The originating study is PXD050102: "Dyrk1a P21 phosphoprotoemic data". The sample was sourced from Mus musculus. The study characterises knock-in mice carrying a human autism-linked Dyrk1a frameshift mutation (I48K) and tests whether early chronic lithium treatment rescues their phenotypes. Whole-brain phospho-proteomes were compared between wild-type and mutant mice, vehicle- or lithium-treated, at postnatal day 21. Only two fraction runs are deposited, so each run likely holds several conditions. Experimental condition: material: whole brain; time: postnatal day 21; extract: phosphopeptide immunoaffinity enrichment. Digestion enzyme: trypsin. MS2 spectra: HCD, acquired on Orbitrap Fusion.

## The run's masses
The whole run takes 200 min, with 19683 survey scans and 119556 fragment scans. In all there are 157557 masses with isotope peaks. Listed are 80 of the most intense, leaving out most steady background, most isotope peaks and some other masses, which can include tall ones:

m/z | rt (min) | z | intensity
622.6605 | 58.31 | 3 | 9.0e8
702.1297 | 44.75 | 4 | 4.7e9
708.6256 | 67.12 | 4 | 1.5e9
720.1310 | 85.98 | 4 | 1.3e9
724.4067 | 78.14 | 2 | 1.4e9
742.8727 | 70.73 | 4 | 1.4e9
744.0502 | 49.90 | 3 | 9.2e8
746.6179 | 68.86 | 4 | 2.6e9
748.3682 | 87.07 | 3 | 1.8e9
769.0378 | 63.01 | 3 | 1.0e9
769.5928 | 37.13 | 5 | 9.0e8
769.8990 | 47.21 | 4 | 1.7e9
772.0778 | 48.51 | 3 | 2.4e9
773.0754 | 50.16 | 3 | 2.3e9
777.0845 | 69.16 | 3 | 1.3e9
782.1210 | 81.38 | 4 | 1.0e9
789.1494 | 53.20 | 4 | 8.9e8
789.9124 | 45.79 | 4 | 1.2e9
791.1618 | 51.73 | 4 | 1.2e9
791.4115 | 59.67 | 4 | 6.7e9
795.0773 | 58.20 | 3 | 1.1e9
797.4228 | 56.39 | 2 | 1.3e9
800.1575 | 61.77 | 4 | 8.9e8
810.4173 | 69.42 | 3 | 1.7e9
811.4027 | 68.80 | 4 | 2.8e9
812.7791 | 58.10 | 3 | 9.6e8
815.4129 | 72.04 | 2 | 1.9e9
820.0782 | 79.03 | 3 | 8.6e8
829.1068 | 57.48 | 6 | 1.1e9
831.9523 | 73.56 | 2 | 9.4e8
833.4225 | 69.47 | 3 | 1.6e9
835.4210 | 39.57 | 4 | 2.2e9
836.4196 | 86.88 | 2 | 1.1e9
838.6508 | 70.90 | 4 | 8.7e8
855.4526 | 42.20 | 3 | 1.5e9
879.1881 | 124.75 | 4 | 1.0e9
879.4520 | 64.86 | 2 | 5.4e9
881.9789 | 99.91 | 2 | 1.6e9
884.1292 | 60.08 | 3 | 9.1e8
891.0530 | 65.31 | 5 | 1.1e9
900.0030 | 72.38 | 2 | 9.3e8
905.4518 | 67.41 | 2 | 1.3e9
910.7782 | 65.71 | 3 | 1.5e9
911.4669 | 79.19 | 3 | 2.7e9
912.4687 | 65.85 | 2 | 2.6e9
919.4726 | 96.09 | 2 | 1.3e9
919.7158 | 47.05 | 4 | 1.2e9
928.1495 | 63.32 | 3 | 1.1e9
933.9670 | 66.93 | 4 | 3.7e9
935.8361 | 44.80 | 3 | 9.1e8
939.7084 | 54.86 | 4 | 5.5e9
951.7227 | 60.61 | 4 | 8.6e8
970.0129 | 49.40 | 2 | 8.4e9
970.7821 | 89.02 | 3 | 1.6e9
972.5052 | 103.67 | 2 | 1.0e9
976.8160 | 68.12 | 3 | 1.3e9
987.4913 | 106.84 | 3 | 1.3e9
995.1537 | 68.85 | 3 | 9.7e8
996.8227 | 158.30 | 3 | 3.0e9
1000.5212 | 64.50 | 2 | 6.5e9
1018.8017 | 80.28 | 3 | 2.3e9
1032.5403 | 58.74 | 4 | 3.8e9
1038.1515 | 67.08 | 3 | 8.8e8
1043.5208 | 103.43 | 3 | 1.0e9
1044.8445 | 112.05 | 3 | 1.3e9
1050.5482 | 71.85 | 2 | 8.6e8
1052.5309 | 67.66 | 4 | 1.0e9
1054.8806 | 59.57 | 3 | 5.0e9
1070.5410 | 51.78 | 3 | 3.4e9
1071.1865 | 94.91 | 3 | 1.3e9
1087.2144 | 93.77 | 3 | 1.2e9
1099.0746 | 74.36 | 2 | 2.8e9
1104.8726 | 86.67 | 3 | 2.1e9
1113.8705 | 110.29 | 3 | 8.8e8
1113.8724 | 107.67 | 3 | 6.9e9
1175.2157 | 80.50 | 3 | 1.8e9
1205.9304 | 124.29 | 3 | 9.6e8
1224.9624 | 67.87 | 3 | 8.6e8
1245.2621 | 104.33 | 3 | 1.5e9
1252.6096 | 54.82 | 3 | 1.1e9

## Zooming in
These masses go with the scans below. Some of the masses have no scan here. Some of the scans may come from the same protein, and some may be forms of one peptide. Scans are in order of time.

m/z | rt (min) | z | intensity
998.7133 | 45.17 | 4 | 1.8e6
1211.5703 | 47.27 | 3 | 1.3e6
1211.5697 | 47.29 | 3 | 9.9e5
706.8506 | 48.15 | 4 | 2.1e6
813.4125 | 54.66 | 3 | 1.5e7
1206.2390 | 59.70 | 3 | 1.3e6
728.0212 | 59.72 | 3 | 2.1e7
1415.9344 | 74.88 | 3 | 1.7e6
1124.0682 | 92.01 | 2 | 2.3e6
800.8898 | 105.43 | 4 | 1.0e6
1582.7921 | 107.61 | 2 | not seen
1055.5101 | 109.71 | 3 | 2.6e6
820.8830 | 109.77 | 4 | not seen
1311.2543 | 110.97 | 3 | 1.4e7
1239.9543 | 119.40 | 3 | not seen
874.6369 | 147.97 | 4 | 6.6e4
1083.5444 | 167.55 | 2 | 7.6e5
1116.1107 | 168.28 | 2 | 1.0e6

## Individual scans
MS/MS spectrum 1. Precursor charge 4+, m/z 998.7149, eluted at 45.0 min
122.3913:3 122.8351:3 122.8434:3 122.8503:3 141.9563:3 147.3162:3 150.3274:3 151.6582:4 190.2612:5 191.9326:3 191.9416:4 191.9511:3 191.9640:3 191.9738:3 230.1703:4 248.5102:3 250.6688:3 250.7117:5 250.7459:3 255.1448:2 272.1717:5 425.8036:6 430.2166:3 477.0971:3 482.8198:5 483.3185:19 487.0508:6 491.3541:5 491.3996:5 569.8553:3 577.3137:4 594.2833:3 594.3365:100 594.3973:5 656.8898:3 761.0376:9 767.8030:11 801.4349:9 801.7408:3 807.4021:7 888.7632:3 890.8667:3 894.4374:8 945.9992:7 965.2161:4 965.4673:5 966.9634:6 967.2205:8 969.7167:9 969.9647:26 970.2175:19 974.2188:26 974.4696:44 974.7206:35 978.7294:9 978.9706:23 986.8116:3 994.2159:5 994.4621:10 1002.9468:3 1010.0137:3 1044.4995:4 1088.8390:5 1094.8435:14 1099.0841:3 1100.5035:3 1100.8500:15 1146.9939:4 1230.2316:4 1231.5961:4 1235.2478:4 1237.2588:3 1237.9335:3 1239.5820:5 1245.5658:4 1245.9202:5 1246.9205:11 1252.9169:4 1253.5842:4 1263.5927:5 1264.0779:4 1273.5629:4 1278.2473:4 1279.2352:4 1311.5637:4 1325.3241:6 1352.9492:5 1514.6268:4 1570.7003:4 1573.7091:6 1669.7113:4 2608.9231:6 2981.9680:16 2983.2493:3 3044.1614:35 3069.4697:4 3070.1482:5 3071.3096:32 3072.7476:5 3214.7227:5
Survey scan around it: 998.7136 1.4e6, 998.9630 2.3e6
Marked peaks: 272.1717 is y2, 594.3365 is y5, 1311.5637 is y12, 425.8036 is b2²⁺, 569.8553 is b5²⁺, 656.8898 is b7²⁺, 255.1448 is y2-NH3, 577.3137 is y5-NH3, 1002.9468 is y18-H3PO4²⁺, 1146.9939 is y21-H3PO4²⁺, 994.2159 is precursor-NH3⁴⁺, 994.4621 is precursor-NH3⁴⁺ 13C
Peptide matches:
  (tmtpro)-K(tmtpro)LNSSSSSSNSSNEREDFDSTSSSST(ph)PPQPR as its M+1 isotope (prob. 10%)
  (tmtpro)-K(tmtpro)LNSSSSSSNSS(ph)NEREDFDSTSSSSTPPQPR as its M+1 isotope (prob. 10%)
  (tmtpro)-K(tmtpro)LNSSSSSSNSSNEREDFDS(ph)TSSSSTPPQPR as its M+1 isotope (prob. 10%)
  (tmtpro)-K(tmtpro)LNSSSSSSNSSNEREDFDSTS(ph)SSSTPPQPR as its M+1 isotope (prob. 10%)
From: Cullin-4B (Cul4b, A2A432), if the peptide is right

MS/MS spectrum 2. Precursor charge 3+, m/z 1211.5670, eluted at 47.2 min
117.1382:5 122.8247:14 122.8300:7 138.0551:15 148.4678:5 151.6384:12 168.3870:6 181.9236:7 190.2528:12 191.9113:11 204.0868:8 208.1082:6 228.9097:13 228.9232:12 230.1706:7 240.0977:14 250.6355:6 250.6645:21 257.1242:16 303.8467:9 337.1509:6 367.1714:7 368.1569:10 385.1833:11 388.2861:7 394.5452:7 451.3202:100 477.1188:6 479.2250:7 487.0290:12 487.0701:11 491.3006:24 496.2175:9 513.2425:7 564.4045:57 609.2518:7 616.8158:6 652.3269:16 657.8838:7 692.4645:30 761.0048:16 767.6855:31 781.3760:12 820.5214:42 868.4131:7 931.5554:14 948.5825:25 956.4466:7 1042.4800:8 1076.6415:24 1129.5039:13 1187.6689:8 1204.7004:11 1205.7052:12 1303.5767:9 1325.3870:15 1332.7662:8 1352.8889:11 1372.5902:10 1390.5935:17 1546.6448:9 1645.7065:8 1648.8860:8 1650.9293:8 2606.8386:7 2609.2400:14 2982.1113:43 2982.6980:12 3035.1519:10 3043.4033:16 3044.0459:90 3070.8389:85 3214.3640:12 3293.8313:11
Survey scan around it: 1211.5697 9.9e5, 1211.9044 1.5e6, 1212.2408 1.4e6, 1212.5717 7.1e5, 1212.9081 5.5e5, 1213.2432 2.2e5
Marked peaks: 451.3202 is y1, 564.4045 is y2, 692.4645 is y3, 820.5214 is y4, 948.5825 is y5, 1076.6415 is y6, 1204.7004 is y7, 1332.7662 is y8, 1648.8860 is y11, 652.3269 is b3, 781.3760 is b4, 868.4131 is b5, 1042.4800 is b7, 1129.5039 is b8, 1303.5767 is b10, 1390.5935 is b11, 931.5554 is y5-NH3, 1187.6689 is y7-NH3, 1372.5902 is b11-H2O, 1546.6448 is b13-H3PO4, 385.1833 is internal-QQQ, 513.2425 is internal-QQQQ, 1205.7052 is y7 13C
Peptide matches:
  (tmtpro)-M(ox)AEESSSSSSSSS(ph)PTAATSQQQQQQQLK(tmtpro) (prob. 75%)
  (tmtpro)-M(ox)AEESSSSSSSS(ph)SPTAATSQQQQQQQLK(tmtpro) (prob. 10%)
  (tmtpro)-M(ox)AEESSSSSSSSSPT(ph)AATSQQQQQQQLK(tmtpro) (prob. 5%)
From: Cullin-4B (Cul4b, A2A432)

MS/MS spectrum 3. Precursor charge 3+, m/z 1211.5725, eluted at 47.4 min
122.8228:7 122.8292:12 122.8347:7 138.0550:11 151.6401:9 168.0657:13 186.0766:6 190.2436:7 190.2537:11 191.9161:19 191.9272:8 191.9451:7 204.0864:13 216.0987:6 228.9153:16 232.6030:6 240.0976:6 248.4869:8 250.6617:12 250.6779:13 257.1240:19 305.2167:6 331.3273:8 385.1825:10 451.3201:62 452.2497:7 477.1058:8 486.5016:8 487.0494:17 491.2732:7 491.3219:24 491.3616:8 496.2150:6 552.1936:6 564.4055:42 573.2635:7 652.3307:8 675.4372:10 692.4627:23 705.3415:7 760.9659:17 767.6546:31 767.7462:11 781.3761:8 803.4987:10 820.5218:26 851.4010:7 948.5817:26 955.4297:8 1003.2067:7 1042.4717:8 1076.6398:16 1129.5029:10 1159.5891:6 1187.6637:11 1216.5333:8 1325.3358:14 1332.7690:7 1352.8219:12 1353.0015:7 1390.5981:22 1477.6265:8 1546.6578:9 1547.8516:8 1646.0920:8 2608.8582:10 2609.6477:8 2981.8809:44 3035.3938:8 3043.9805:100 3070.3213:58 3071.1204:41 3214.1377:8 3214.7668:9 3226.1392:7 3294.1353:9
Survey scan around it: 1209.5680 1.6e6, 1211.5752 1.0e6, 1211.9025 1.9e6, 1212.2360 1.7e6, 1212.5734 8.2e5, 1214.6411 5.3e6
Marked peaks: 451.3201 is y1, 564.4055 is y2, 692.4627 is y3, 820.5218 is y4, 948.5817 is y5, 1076.6398 is y6, 1332.7690 is y8, 1547.8516 is y10, 452.2497 is b1, 652.3307 is b3, 781.3761 is b4, 955.4297 is b6, 1042.4717 is b7, 1129.5029 is b8, 1216.5333 is b9, 1390.5981 is b11, 1477.6265 is b12, 675.4372 is y3-NH3, 803.4987 is y4-NH3, 1187.6637 is y7-NH3, 1546.6578 is b13-H3PO4, 385.1825 is internal-QQQ, 305.2167 is cleaved tag
Peptide matches:
  (tmtpro)-M(ox)AEESSSSSSSSS(ph)PTAATSQQQQQQQLK(tmtpro) (prob. 80%)
  (tmtpro)-M(ox)AEESSSSSSSSSPT(ph)AATSQQQQQQQLK(tmtpro) (prob. 10%)
  (tmtpro)-M(ox)AEESSSSSSSSSPTAAT(ph)SQQQQQQQLK(tmtpro) (prob. 5%)
From: Cullin-4B (Cul4b, A2A432)

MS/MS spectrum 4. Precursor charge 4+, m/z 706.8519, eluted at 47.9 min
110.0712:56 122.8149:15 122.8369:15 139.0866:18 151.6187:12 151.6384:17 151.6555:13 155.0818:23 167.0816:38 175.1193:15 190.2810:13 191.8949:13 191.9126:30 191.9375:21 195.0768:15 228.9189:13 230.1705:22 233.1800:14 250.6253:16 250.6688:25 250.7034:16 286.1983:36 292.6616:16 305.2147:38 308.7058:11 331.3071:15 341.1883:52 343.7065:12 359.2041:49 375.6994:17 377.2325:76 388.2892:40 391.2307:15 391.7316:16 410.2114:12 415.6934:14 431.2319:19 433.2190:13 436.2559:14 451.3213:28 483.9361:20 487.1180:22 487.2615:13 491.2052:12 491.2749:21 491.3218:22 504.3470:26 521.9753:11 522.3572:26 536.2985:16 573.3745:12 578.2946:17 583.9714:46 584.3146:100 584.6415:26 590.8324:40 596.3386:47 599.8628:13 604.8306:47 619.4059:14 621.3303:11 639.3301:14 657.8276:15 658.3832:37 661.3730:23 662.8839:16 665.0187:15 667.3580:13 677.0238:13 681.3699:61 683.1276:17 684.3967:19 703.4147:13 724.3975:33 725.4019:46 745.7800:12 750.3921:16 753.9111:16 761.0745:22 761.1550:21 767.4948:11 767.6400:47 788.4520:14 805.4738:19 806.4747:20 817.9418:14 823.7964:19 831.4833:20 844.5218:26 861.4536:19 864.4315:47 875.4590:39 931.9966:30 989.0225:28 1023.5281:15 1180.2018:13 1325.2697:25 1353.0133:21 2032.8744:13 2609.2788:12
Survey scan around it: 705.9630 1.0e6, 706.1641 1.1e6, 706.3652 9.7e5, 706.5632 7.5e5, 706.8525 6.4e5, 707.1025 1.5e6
Marked peaks: 175.1193 is y1, 359.2041 is y3, 487.2615 is y4, 584.3146 is y5, 292.6616 is y5²⁺, 681.3699 is y6, 341.1883 is y6²⁺, 596.3386 is b2, 724.3975 is b3, 861.4536 is b4, 431.2319 is b4²⁺, 536.2985 is b6²⁺, 604.8306 is b7²⁺, 661.3730 is b8²⁺, 725.4019 is b9²⁺, 483.9361 is b9³⁺, 753.9111 is b10²⁺, 817.9418 is b11²⁺, 875.4590 is b12²⁺, 583.9714 is b12³⁺, 931.9966 is b13²⁺, 989.0225 is b14²⁺, 750.3921 is y7-H3PO4, 375.6994 is y7-H3PO4²⁺, 864.4315 is y8-H3PO4, 1023.5281 is b15-H3PO4²⁺, 110.0712 is imm(H), 305.2147 is cleaved tag
Peptide matches:
  (tmtpro)-YQQHPLHLQGQDLNS(ph)PPQPSR (prob. 99%)
From: Kinesin-like protein KIF1B (Kif1b, Q60575)

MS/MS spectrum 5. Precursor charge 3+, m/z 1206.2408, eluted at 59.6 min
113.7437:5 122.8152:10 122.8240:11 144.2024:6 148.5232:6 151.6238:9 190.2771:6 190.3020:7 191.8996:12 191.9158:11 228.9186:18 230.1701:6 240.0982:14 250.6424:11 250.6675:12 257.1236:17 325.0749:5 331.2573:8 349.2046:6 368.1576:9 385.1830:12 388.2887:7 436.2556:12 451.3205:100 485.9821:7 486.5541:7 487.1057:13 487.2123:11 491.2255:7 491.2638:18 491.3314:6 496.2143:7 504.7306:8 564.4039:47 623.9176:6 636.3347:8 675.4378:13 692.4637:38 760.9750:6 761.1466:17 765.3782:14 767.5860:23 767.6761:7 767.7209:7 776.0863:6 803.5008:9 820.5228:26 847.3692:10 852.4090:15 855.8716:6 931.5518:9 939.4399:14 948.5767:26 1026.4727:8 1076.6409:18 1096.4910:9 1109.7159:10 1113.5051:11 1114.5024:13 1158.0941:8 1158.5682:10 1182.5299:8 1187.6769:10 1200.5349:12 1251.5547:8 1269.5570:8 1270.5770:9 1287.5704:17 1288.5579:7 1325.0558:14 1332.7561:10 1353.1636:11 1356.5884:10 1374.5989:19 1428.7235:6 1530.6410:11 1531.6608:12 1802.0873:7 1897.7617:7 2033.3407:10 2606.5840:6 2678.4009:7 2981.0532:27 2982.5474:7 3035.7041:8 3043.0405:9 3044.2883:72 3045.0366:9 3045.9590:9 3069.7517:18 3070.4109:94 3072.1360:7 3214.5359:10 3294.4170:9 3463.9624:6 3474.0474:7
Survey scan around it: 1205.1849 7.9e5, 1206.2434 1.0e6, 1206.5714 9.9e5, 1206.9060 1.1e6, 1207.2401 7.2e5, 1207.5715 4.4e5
Marked peaks: 451.3205 is y1, 564.4039 is y2, 692.4637 is y3, 820.5228 is y4, 948.5767 is y5, 1076.6409 is y6, 1332.7561 is y8, 436.2556 is b1, 636.3347 is b3, 765.3782 is b4, 852.4090 is b5, 939.4399 is b6, 1026.4727 is b7, 1113.5051 is b8, 1200.5349 is b9, 1287.5704 is b10, 1374.5989 is b11, 1897.7617 is b16, 675.4378 is y3-NH3, 803.5008 is y4-NH3, 931.5518 is y5-NH3, 1187.6769 is y7-NH3, 1182.5299 is b9-H2O, 1269.5570 is b10-H2O, 1356.5884 is b11-H2O, 1530.6410 is b13-H3PO4, 385.1830 is internal-QQQ, 1114.5024 is b8 13C
Peptide matches:
  (tmtpro)-MAEESSSSSSSSS(ph)PTAATSQQQQQQQLK(tmtpro) (prob. 70%)
  (tmtpro)-MAEESSSSSSSSSPTAATS(ph)QQQQQQQLK(tmtpro) (prob. 10%)
  (tmtpro)-MAEESSSSSSSS(ph)SPTAATSQQQQQQQLK(tmtpro) (prob. 10%)
  (tmtpro)-MAEESSSSSSSSSPT(ph)AATSQQQQQQQLK(tmtpro) (prob. 5%)
From: Cullin-4B (Cul4b, A2A432)

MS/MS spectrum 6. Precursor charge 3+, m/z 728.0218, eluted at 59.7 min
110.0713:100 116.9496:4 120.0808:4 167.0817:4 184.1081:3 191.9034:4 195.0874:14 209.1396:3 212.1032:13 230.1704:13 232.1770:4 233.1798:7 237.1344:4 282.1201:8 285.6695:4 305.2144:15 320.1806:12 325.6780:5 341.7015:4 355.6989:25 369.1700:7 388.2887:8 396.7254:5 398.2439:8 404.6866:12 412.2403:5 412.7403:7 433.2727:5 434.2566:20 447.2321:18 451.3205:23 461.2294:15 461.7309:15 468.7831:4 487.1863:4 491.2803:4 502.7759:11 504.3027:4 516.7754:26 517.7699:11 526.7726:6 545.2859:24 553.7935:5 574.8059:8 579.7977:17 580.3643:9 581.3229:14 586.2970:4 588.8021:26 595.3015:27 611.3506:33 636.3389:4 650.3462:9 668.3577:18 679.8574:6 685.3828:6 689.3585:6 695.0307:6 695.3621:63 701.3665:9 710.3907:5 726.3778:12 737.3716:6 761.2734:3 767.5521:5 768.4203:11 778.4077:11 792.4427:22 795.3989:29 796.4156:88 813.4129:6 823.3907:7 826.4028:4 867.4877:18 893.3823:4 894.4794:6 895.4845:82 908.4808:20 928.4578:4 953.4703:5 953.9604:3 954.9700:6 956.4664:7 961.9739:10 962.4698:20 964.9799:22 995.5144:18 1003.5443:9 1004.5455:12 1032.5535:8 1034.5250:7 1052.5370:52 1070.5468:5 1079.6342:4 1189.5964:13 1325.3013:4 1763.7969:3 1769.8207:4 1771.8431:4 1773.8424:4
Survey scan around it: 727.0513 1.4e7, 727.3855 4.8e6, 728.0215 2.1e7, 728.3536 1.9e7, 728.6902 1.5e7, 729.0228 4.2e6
Marked peaks: 451.3205 is y1, 611.3506 is y2, 726.3778 is y3, 813.4129 is y4, 434.2566 is b1, 581.3229 is b2, 668.3577 is b3, 796.4156 is b4, 895.4845 is b5, 516.7754 is b6²⁺, 545.2859 is b7²⁺, 795.3989 is y4-H2O, 908.4808 is y5-H2O, 995.5144 is y6-H3PO4, 1052.5370 is y7-H3PO4, 526.7726 is y7-H3PO4²⁺, 1189.5964 is y8-H3PO4, 595.3015 is y8-H3PO4²⁺, 650.3462 is b3-H2O, 778.4077 is b4-H2O, 579.7977 is b8-H3PO4²⁺, 636.3389 is b9-H3PO4²⁺, 679.8574 is b10-H3PO4²⁺, 737.3716 is b11-H3PO4²⁺, 768.4203 is a4, 867.4877 is a5, 695.3621 is precursor-H3PO4³⁺, 195.0874 is internal-HG, 209.1396 is internal-VH-CO, 237.1344 is internal-VH, 110.0713 is imm(H), 120.0808 is imm(F), 305.2144 is cleaved tag
Peptide matches:
  (tmtpro)-EFSQVHGS(ph)ISDC(cam)K(tmtpro) (prob. 65%)
  (tmtpro)-EFSQVHGSIS(ph)DC(cam)K(tmtpro) (prob. 30%)
From: Kinesin-like protein KIF1B (Kif1b, Q60575)

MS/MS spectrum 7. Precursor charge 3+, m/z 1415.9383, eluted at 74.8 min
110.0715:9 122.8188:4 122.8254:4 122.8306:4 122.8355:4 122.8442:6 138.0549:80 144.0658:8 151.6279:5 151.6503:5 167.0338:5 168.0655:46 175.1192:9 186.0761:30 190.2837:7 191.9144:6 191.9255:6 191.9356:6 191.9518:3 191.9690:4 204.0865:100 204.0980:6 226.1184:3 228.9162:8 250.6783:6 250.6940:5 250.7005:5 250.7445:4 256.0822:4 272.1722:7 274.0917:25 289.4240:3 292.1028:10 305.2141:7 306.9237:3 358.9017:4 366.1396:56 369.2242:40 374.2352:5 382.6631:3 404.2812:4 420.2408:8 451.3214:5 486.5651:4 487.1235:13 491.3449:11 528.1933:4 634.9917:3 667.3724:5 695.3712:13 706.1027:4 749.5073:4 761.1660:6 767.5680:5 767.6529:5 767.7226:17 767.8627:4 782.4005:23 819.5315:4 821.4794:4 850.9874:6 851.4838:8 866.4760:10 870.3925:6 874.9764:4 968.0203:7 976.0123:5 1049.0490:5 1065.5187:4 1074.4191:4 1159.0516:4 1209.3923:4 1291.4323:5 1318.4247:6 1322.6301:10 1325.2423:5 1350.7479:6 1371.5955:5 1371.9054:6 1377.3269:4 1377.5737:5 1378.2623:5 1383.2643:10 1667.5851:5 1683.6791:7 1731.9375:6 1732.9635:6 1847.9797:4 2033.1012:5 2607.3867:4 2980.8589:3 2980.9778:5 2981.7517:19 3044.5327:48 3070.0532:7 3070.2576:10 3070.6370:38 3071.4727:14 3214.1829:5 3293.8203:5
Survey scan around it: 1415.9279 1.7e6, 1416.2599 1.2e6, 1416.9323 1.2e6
Marked peaks: 175.1192 is y1, 272.1722 is y2, 369.2242 is y3, 420.2408 is b1, 695.3712 is b3, 782.4005 is b4, 1065.5187 is b7, 1322.6301 is b9, 870.3925 is y8-H3PO4, 667.3724 is a3, 110.0715 is imm(H), 305.2141 is cleaved tag
Peptide matches:
  (tmtpro)-DFQSPGEQEPLSSEENYHSSC(cam)FSQSDSQC(cam)GS(ph)PPR as its M+1 isotope (prob. 65%)
  (tmtpro)-DFQSPGEQEPLSSEENYHSSC(cam)FSQSDS(ph)QC(cam)GSPPR as its M+1 isotope (prob. 10%)
From: Rho GTPase-activating protein 12 (Arhgap12, Q8C0D4), if the peptide is right

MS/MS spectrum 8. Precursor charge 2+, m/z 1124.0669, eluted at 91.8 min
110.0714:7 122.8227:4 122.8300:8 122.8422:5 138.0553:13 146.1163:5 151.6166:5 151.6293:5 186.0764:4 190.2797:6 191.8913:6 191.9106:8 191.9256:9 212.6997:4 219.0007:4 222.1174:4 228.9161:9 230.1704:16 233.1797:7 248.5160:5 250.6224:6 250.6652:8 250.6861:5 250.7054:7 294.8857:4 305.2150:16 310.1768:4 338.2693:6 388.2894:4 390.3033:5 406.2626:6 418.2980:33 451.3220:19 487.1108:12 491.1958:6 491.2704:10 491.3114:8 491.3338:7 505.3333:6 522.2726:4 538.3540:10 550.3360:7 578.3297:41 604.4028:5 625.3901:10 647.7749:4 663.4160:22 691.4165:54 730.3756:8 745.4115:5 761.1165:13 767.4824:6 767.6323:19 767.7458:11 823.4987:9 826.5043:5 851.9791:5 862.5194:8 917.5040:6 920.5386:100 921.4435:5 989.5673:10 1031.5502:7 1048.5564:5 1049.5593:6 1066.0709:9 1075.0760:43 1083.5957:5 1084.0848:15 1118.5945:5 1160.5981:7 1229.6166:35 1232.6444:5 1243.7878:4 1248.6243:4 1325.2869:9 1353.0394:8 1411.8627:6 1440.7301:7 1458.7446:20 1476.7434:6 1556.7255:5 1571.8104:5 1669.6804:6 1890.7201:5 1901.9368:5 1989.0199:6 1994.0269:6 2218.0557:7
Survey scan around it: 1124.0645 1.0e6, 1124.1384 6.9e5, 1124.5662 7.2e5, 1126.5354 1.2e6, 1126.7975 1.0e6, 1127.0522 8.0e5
Marked peaks: 451.3220 is y1, 538.3540 is y2, 625.3901 is y3, 823.4987 is y5, 920.5386 is y6, 1556.7255 is y11, 418.2980 is b1, 578.3297 is b2, 691.4165 is b3, 917.5040 is b5, 1031.5502 is b6, 1160.5981 is b7, 989.5673 is y7-H3PO4, 1118.5945 is y8-H3PO4, 1232.6444 is y9-H3PO4, 1458.7446 is y11-H3PO4, 1571.8104 is y12-H3PO4, 1229.6166 is b8-H3PO4, 390.3033 is a1, 550.3360 is a2, 663.4160 is a3, 1075.0760 is precursor-H3PO4²⁺, 305.2150 is cleaved tag
Peptide matches:
  (tmtpro)-LC(cam)LPENES(ph)PPTSSK(tmtpro) (prob. 99%)
From: Rho GTPase-activating protein 12 (Arhgap12, Q8C0D4)

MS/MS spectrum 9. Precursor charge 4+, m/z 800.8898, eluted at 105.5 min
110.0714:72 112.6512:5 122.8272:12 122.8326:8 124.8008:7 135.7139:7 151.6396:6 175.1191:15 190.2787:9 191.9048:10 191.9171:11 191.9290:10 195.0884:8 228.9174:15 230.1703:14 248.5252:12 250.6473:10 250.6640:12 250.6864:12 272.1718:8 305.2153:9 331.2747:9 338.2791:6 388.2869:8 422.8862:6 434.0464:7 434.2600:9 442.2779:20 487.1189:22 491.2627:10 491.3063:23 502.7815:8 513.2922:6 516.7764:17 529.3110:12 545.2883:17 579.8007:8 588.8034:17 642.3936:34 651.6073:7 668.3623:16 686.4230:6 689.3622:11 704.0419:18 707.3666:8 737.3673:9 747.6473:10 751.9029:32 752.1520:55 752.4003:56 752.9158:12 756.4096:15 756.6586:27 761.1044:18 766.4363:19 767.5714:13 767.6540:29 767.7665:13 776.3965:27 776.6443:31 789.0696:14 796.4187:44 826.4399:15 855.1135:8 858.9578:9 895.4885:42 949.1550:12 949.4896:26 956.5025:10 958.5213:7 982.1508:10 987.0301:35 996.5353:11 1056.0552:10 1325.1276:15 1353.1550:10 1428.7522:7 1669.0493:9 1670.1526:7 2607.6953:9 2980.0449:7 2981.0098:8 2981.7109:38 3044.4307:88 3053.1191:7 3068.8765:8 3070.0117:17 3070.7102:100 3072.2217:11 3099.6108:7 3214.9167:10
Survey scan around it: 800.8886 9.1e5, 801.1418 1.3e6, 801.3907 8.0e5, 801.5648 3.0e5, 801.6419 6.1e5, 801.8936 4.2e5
Marked peaks: 175.1191 is y1, 442.2779 is y4, 529.3110 is y5, 642.3936 is y6, 434.2600 is b1, 668.3623 is b3, 796.4187 is b4, 895.4885 is b5, 516.7764 is b6²⁺, 545.2883 is b7²⁺, 588.8034 is b8²⁺, 826.4399 is y8-H3PO4, 686.4230 is y10-H3PO4²⁺, 766.4363 is y11-H3PO4²⁺, 579.8007 is b8-H2O²⁺, 737.3673 is b11-H3PO4²⁺, 776.3965 is precursor-H3PO4⁴⁺, 110.0714 is imm(H), 305.2153 is cleaved tag, 776.6443 is precursor-H3PO4⁴⁺ 13C
Peptide matches:
  (tmtpro)-EFSQVHGSIS(ph)DC(cam)K(tmtpro)LS(ph)DISPIGR (prob. 60%)
  (tmtpro)-EFSQVHGS(ph)ISDC(cam)K(tmtpro)LS(ph)DISPIGR (prob. 40%)
From: Kinesin-like protein KIF1B (Kif1b, Q60575)

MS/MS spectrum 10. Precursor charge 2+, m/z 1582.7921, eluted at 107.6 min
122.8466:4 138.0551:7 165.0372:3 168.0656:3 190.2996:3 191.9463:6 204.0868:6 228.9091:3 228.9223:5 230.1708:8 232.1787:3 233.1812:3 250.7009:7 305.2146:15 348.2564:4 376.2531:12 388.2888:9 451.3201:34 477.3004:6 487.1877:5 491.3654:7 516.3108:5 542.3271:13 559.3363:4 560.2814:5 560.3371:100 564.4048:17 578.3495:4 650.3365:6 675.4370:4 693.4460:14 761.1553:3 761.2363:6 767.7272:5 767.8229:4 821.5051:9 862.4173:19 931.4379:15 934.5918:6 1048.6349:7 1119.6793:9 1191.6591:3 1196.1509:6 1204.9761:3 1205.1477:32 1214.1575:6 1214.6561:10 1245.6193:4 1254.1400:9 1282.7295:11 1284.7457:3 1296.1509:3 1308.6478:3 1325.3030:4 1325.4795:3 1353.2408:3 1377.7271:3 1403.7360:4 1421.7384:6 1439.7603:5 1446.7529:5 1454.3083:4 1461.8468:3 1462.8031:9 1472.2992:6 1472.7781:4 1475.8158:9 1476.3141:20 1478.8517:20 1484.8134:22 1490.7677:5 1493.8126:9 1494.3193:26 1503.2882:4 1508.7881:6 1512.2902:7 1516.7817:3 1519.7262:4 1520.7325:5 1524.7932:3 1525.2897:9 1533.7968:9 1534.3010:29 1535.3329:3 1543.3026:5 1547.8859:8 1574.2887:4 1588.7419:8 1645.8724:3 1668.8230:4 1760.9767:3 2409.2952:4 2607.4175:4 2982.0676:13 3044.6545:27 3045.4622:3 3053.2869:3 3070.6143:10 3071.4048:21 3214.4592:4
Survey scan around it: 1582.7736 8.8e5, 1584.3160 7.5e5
Marked peaks: 451.3201 is y1, 564.4048 is y2, 693.4460 is y3, 821.5051 is y4, 934.5918 is y5, 1048.6349 is y6, 1119.6793 is y7, 1282.7295 is y8, 1478.8517 is y10, 1645.8724 is y11, 1254.1400 is y19²⁺, 376.2531 is b1, 477.3004 is b2, 1519.7262 is b11, 675.4370 is y3-H2O, 1461.8468 is y10-NH3, 1547.8859 is y11-H3PO4, 2409.2952 is y19-H3PO4, 1205.1477 is y19-H3PO4²⁺, 1245.6193 is y19-NH3²⁺, 560.3371 is b3-H3PO4, 1421.7384 is b11-H3PO4, 1588.7419 is b12-H3PO4, 1308.6478 is b21-H3PO4²⁺, 348.2564 is a1, 1533.7968 is precursor-H3PO4²⁺, 1574.2887 is precursor-NH3²⁺, 650.3365 is internal-PPNQGR, 305.2146 is cleaved tag, 1520.7325 is b11 13C, 1534.3010 is precursor-H3PO4²⁺ 13C
Peptide matches:
  (tmtpro)-ATT(ph)PPNQGRPDS(ph)PVYANLQELK(tmtpro) (prob. 99%)
From: Rho GTPase-activating protein 12 (Arhgap12, Q8C0D4)

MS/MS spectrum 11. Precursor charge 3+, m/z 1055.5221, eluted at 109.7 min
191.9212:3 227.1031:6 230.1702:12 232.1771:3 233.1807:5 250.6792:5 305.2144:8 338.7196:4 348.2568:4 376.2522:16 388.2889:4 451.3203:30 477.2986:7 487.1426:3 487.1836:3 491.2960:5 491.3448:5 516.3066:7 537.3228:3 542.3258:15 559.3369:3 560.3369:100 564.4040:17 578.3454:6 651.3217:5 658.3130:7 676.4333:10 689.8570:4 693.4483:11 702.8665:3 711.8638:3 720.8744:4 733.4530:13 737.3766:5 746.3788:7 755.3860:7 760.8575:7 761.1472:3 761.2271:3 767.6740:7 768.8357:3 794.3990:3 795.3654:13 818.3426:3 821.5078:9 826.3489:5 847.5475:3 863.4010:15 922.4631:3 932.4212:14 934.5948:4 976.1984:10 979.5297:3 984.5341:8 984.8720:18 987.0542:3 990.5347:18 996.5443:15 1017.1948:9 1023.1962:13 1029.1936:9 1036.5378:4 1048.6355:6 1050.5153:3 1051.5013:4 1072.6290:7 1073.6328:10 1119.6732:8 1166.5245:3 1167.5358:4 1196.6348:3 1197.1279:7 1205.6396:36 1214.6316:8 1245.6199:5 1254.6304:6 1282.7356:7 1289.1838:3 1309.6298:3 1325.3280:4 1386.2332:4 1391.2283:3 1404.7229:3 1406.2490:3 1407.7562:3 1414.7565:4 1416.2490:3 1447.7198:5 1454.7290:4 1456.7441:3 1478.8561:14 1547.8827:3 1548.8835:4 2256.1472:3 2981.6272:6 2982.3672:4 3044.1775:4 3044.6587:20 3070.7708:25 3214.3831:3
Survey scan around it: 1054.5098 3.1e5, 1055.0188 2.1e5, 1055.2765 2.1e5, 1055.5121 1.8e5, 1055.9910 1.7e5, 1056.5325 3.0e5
Same neutral mass as scan 10, at another charge, but 2 min later. Shared peaks include scan 10's y2, y3, y4, y5, y6, y7, y8 and y10.
Marked peaks: 451.3203 is y1, 564.4040 is y2, 693.4483 is y3, 821.5078 is y4, 934.5948 is y5, 1048.6355 is y6, 1119.6732 is y7, 560.3369 is y7²⁺, 1282.7356 is y8, 1478.8561 is y10, 376.2522 is b1, 477.2986 is b2, 658.3130 is b3, 516.3066 is y6-NH3²⁺, 1547.8827 is y11-H3PO4, 1245.6199 is y19-NH3²⁺, 996.5443 is b7-H3PO4, 348.2568 is a1, 305.2144 is cleaved tag, 1548.8835 is y11-H3PO4 13C
Peptide matches:
  (tmtpro)-ATT(ph)PPNQGRPDS(ph)PVYANLQELK(tmtpro) (prob. 98%)
From: Rho GTPase-activating protein 12 (Arhgap12, Q8C0D4)

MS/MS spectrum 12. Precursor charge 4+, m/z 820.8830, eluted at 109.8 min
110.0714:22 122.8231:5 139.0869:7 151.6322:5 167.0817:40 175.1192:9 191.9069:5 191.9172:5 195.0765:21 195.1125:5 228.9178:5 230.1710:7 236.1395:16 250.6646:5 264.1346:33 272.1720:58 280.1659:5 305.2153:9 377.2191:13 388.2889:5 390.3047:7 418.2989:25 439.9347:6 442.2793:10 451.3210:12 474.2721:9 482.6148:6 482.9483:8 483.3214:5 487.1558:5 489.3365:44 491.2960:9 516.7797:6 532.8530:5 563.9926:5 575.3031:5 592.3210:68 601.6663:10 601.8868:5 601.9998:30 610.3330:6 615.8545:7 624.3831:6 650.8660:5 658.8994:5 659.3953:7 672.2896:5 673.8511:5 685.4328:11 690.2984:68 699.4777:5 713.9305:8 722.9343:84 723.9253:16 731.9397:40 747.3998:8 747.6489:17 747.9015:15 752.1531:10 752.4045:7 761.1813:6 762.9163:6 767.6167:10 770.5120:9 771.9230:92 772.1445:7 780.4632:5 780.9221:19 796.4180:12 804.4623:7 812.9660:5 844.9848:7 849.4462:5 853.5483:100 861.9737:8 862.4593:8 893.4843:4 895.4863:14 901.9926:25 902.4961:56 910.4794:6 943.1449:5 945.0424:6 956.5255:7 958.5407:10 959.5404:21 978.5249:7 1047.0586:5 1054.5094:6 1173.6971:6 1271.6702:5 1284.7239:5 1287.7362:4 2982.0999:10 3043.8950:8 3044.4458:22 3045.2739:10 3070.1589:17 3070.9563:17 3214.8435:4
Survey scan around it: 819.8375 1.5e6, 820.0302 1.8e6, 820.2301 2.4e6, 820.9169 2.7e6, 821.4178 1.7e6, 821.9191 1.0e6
Marked peaks: 175.1192 is y1, 442.2793 is y4, 796.4180 is b4, 895.4863 is b5, 516.7797 is b6²⁺, 624.3831 is y6-H3PO4, 1271.6702 is b9-H3PO4, 110.0714 is imm(H), 305.2153 is cleaved tag
Peptide matches:
  (tmtpro)-EFSQVHGS(ph)ISDC(cam)K(tmtpro)LS(ph)DIS(ph)PIGR (prob. 15%)
  (tmtpro)-EFSQVHGSIS(ph)DC(cam)K(tmtpro)LS(ph)DIS(ph)PIGR (prob. 5%)
  (tmtpro)-EFSQVHGS(ph)IS(ph)DC(cam)K(tmtpro)LSDIS(ph)PIGR (prob. 5%)
From: Kinesin-like protein KIF1B (Kif1b, Q60575), if the peptide is right

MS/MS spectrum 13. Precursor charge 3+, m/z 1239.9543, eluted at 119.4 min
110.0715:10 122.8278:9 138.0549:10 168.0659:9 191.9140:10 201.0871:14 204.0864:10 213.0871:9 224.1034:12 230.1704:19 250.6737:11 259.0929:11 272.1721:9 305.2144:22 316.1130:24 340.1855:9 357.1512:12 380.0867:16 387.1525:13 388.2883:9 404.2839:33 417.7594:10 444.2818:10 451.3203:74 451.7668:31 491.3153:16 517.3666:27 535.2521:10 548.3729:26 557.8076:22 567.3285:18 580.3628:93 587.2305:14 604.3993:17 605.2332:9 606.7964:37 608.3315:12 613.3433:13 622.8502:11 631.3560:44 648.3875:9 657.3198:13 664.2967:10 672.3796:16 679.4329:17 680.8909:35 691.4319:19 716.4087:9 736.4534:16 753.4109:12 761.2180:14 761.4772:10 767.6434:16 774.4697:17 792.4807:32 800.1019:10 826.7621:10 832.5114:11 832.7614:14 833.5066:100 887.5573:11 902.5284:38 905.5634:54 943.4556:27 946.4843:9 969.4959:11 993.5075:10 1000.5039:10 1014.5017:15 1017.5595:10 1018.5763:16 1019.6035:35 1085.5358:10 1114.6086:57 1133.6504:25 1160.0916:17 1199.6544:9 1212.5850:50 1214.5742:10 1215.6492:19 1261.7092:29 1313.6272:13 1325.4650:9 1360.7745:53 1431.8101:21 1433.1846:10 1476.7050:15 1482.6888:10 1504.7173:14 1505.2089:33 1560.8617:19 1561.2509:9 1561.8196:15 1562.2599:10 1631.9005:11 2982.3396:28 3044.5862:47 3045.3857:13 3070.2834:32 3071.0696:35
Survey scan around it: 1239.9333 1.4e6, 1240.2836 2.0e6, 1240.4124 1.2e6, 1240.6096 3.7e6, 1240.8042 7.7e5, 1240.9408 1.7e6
Marked peaks: 451.3203 is y1, 580.3628 is y2, 679.4329 is y3, 736.4534 is y4, 833.5066 is y5, 1000.5039 is y6, 1212.5850 is y8, 606.7964 is y8²⁺, 1313.6272 is y9, 657.3198 is y9²⁺, 404.2839 is b1, 517.3666 is b2, 604.3993 is b3, 691.4319 is b4, 792.4807 is b5, 905.5634 is b6, 1019.6035 is b7, 1133.6504 is b8, 1261.7092 is b9, 1360.7745 is b10, 1431.8101 is b11, 1560.8617 is b12, 1631.9005 is b13, 2982.3396 is b25, 902.5284 is y6-H3PO4, 451.7668 is y6-H3PO4²⁺, 1017.5595 is y7-H3PO4, 1114.6086 is y8-H3PO4, 557.8076 is y8-H3PO4²⁺, 1215.6492 is y9-H3PO4, 608.3315 is y9-H3PO4²⁺, 774.4697 is b5-H2O, 887.5573 is b6-H2O, 201.0871 is internal-AE, 213.0871 is internal-PD, 259.0929 is internal-EE, 316.1130 is internal-EAD, 357.1512 is internal-NNQ, 380.0867 is internal-PDS(ph), 387.1525 is internal-AEAD, 305.2144 is cleaved tag
Peptide matches:
  (tmtpro)-VLSSTINNQVAEADEAAEEETPDS(ph)PGVEK(tmtpro) (prob. 90%)
From: Rho GTPase-activating protein 12 (Arhgap12, Q8C0D4)

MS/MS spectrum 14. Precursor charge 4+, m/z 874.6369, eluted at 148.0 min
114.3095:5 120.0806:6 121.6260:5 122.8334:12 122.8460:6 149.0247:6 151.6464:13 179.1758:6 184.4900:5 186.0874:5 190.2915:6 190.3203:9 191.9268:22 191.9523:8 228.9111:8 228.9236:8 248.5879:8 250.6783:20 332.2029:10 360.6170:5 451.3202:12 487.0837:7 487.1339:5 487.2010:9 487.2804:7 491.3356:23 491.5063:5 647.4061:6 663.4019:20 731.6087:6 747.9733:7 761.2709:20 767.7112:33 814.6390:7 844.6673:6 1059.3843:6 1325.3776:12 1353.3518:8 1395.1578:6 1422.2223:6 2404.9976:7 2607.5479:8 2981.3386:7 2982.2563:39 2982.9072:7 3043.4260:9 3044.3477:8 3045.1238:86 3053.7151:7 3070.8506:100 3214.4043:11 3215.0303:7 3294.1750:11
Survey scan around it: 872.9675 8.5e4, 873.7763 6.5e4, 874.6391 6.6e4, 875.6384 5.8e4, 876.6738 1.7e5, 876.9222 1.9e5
Marked peaks: no ion series assigned
Peptide matches: no reliable match

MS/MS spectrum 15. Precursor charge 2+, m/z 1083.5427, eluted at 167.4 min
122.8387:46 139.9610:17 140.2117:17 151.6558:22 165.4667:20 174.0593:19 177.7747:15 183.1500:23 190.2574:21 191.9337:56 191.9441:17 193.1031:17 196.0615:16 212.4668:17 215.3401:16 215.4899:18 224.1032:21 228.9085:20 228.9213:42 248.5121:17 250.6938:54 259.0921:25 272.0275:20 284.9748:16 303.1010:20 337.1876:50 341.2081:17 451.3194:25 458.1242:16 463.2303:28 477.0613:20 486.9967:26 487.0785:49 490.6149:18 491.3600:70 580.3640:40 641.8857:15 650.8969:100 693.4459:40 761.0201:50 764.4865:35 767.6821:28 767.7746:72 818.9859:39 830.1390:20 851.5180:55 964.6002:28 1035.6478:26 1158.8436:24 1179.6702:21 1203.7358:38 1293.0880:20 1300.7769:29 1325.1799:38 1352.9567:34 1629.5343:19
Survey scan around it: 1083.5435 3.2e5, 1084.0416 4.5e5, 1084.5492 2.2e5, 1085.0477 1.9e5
Marked peaks: 451.3194 is y1, 580.3640 is y2, 693.4459 is y3, 764.4865 is y4, 851.5180 is y5, 964.6002 is y6, 1035.6478 is y7, 1203.7358 is y9, 1300.7769 is y10, 650.8969 is y10²⁺, 174.0593 is b1, 303.1010 is b2, 641.8857 is y10-H2O²⁺, 818.9859 is y14-H3PO4²⁺, 337.1876 is internal-PPAA
Peptide matches:
  (ac)-MEEPLGS(ph)PPAALSALEK(tmtpro) (prob. 99%)
From: RILP-like protein 1 (Rilpl1, Q9JJC6)

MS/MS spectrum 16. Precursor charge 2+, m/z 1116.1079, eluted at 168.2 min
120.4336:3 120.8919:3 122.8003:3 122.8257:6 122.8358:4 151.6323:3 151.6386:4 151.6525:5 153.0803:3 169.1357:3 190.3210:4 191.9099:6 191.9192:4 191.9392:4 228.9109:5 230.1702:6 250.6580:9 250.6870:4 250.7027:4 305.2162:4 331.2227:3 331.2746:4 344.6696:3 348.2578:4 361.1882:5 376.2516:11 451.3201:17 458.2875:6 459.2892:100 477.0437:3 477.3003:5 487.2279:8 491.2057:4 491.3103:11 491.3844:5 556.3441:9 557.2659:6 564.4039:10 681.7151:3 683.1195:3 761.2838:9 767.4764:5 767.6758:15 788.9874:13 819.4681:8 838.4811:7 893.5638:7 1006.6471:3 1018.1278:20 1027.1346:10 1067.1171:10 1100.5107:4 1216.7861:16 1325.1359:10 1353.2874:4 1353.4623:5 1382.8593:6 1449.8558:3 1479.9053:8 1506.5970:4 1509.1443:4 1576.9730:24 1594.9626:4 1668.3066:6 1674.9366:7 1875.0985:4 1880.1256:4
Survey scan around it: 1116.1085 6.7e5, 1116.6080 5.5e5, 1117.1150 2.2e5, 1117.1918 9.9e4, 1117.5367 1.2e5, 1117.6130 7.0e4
Marked peaks: 451.3201 is y1, 564.4039 is y2, 893.5638 is y5, 1006.6471 is y6, 1216.7861 is y8, 1674.9366 is y12, 376.2516 is b1, 557.2659 is b2, 1382.8593 is y10-H3PO4, 1479.9053 is y11-H3PO4, 1576.9730 is y12-H3PO4, 788.9874 is y12-H3PO4²⁺, 459.2892 is b2-H3PO4, 556.3441 is b3-H3PO4, 348.2578 is a1, 1067.1171 is precursor-H3PO4²⁺, 305.2162 is cleaved tag
Peptide matches:
  (tmtpro)-AT(ph)PPPS(ph)PLLSELLK(tmtpro) (prob. 99%)
From: Bromodomain-containing protein 8 (Brd8, Q8R3B7)

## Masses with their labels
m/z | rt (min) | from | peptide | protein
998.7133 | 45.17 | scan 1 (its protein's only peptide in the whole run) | (tmtpro)-K(tmtpro)LNSSSSSSNSSNEREDFDSTSSSST(ph)PPQPR as its M+1 isotope (only a guess) | Cul4b, if the peptide is right (rests on one peptide)
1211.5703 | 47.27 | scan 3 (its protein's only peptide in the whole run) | (tmtpro)-M(ox)AEESSSSSSSSS(ph)PTAATSQQQQQQQLK(tmtpro) (site uncertain) | Cul4b (rests on one peptide)
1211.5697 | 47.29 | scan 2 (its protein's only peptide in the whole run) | (tmtpro)-M(ox)AEESSSSSSSSS(ph)PTAATSQQQQQQQLK(tmtpro) (site uncertain) | Cul4b (rests on one peptide)
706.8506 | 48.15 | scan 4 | (tmtpro)-YQQHPLHLQGQDLNS(ph)PPQPSR | Kif1b
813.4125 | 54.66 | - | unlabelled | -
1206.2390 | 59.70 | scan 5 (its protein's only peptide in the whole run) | (tmtpro)-MAEESSSSSSSSS(ph)PTAATSQQQQQQQLK(tmtpro) (site uncertain) | Cul4b (rests on one peptide)
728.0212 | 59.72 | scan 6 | (tmtpro)-EFSQVHGS(ph)ISDC(cam)K(tmtpro) (site uncertain) | Kif1b
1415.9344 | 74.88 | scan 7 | (tmtpro)-DFQSPGEQEPLSSEENYHSSC(cam)FSQSDSQC(cam)GS(ph)PPR as its M+1 isotope (uncertain) | Arhgap12, if the peptide is right
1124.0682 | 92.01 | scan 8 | (tmtpro)-LC(cam)LPENES(ph)PPTSSK(tmtpro) | Arhgap12
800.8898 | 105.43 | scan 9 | (tmtpro)-EFSQVHGSIS(ph)DC(cam)K(tmtpro)LS(ph)DISPIGR (site uncertain) | Kif1b
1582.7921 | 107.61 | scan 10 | (tmtpro)-ATT(ph)PPNQGRPDS(ph)PVYANLQELK(tmtpro) | Arhgap12
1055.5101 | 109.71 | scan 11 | (tmtpro)-ATT(ph)PPNQGRPDS(ph)PVYANLQELK(tmtpro) | Arhgap12
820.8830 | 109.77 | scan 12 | (tmtpro)-EFSQVHGS(ph)ISDC(cam)K(tmtpro)LS(ph)DIS(ph)PIGR (only a guess) | Kif1b, if the peptide is right
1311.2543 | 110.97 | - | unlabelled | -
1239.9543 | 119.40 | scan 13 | (tmtpro)-VLSSTINNQVAEADEAAEEETPDS(ph)PGVEK(tmtpro) | Arhgap12
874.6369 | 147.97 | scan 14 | unlabelled | -
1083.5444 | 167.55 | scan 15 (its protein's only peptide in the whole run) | (ac)-MEEPLGS(ph)PPAALSALEK(tmtpro) | Rilpl1 (rests on one peptide)
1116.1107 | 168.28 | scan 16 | (tmtpro)-AT(ph)PPPS(ph)PLLSELLK(tmtpro) | Brd8

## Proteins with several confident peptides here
- Scans 4, 6 and 9: 3 peptides of Kinesin-like protein KIF1B (Kif1b, Q60575). These scans cover residues 1197-1217 and 1596-1617 of its 1816 residues. Scan 12 may belong here too.
- Scans 8, 10, 11 and 13: 3 peptides of Rho GTPase-activating protein 12 (Arhgap12, Q8C0D4). These scans cover residues 227-248, 437-450 and 561-589 of its 838 residues. Scan 7 may belong here too.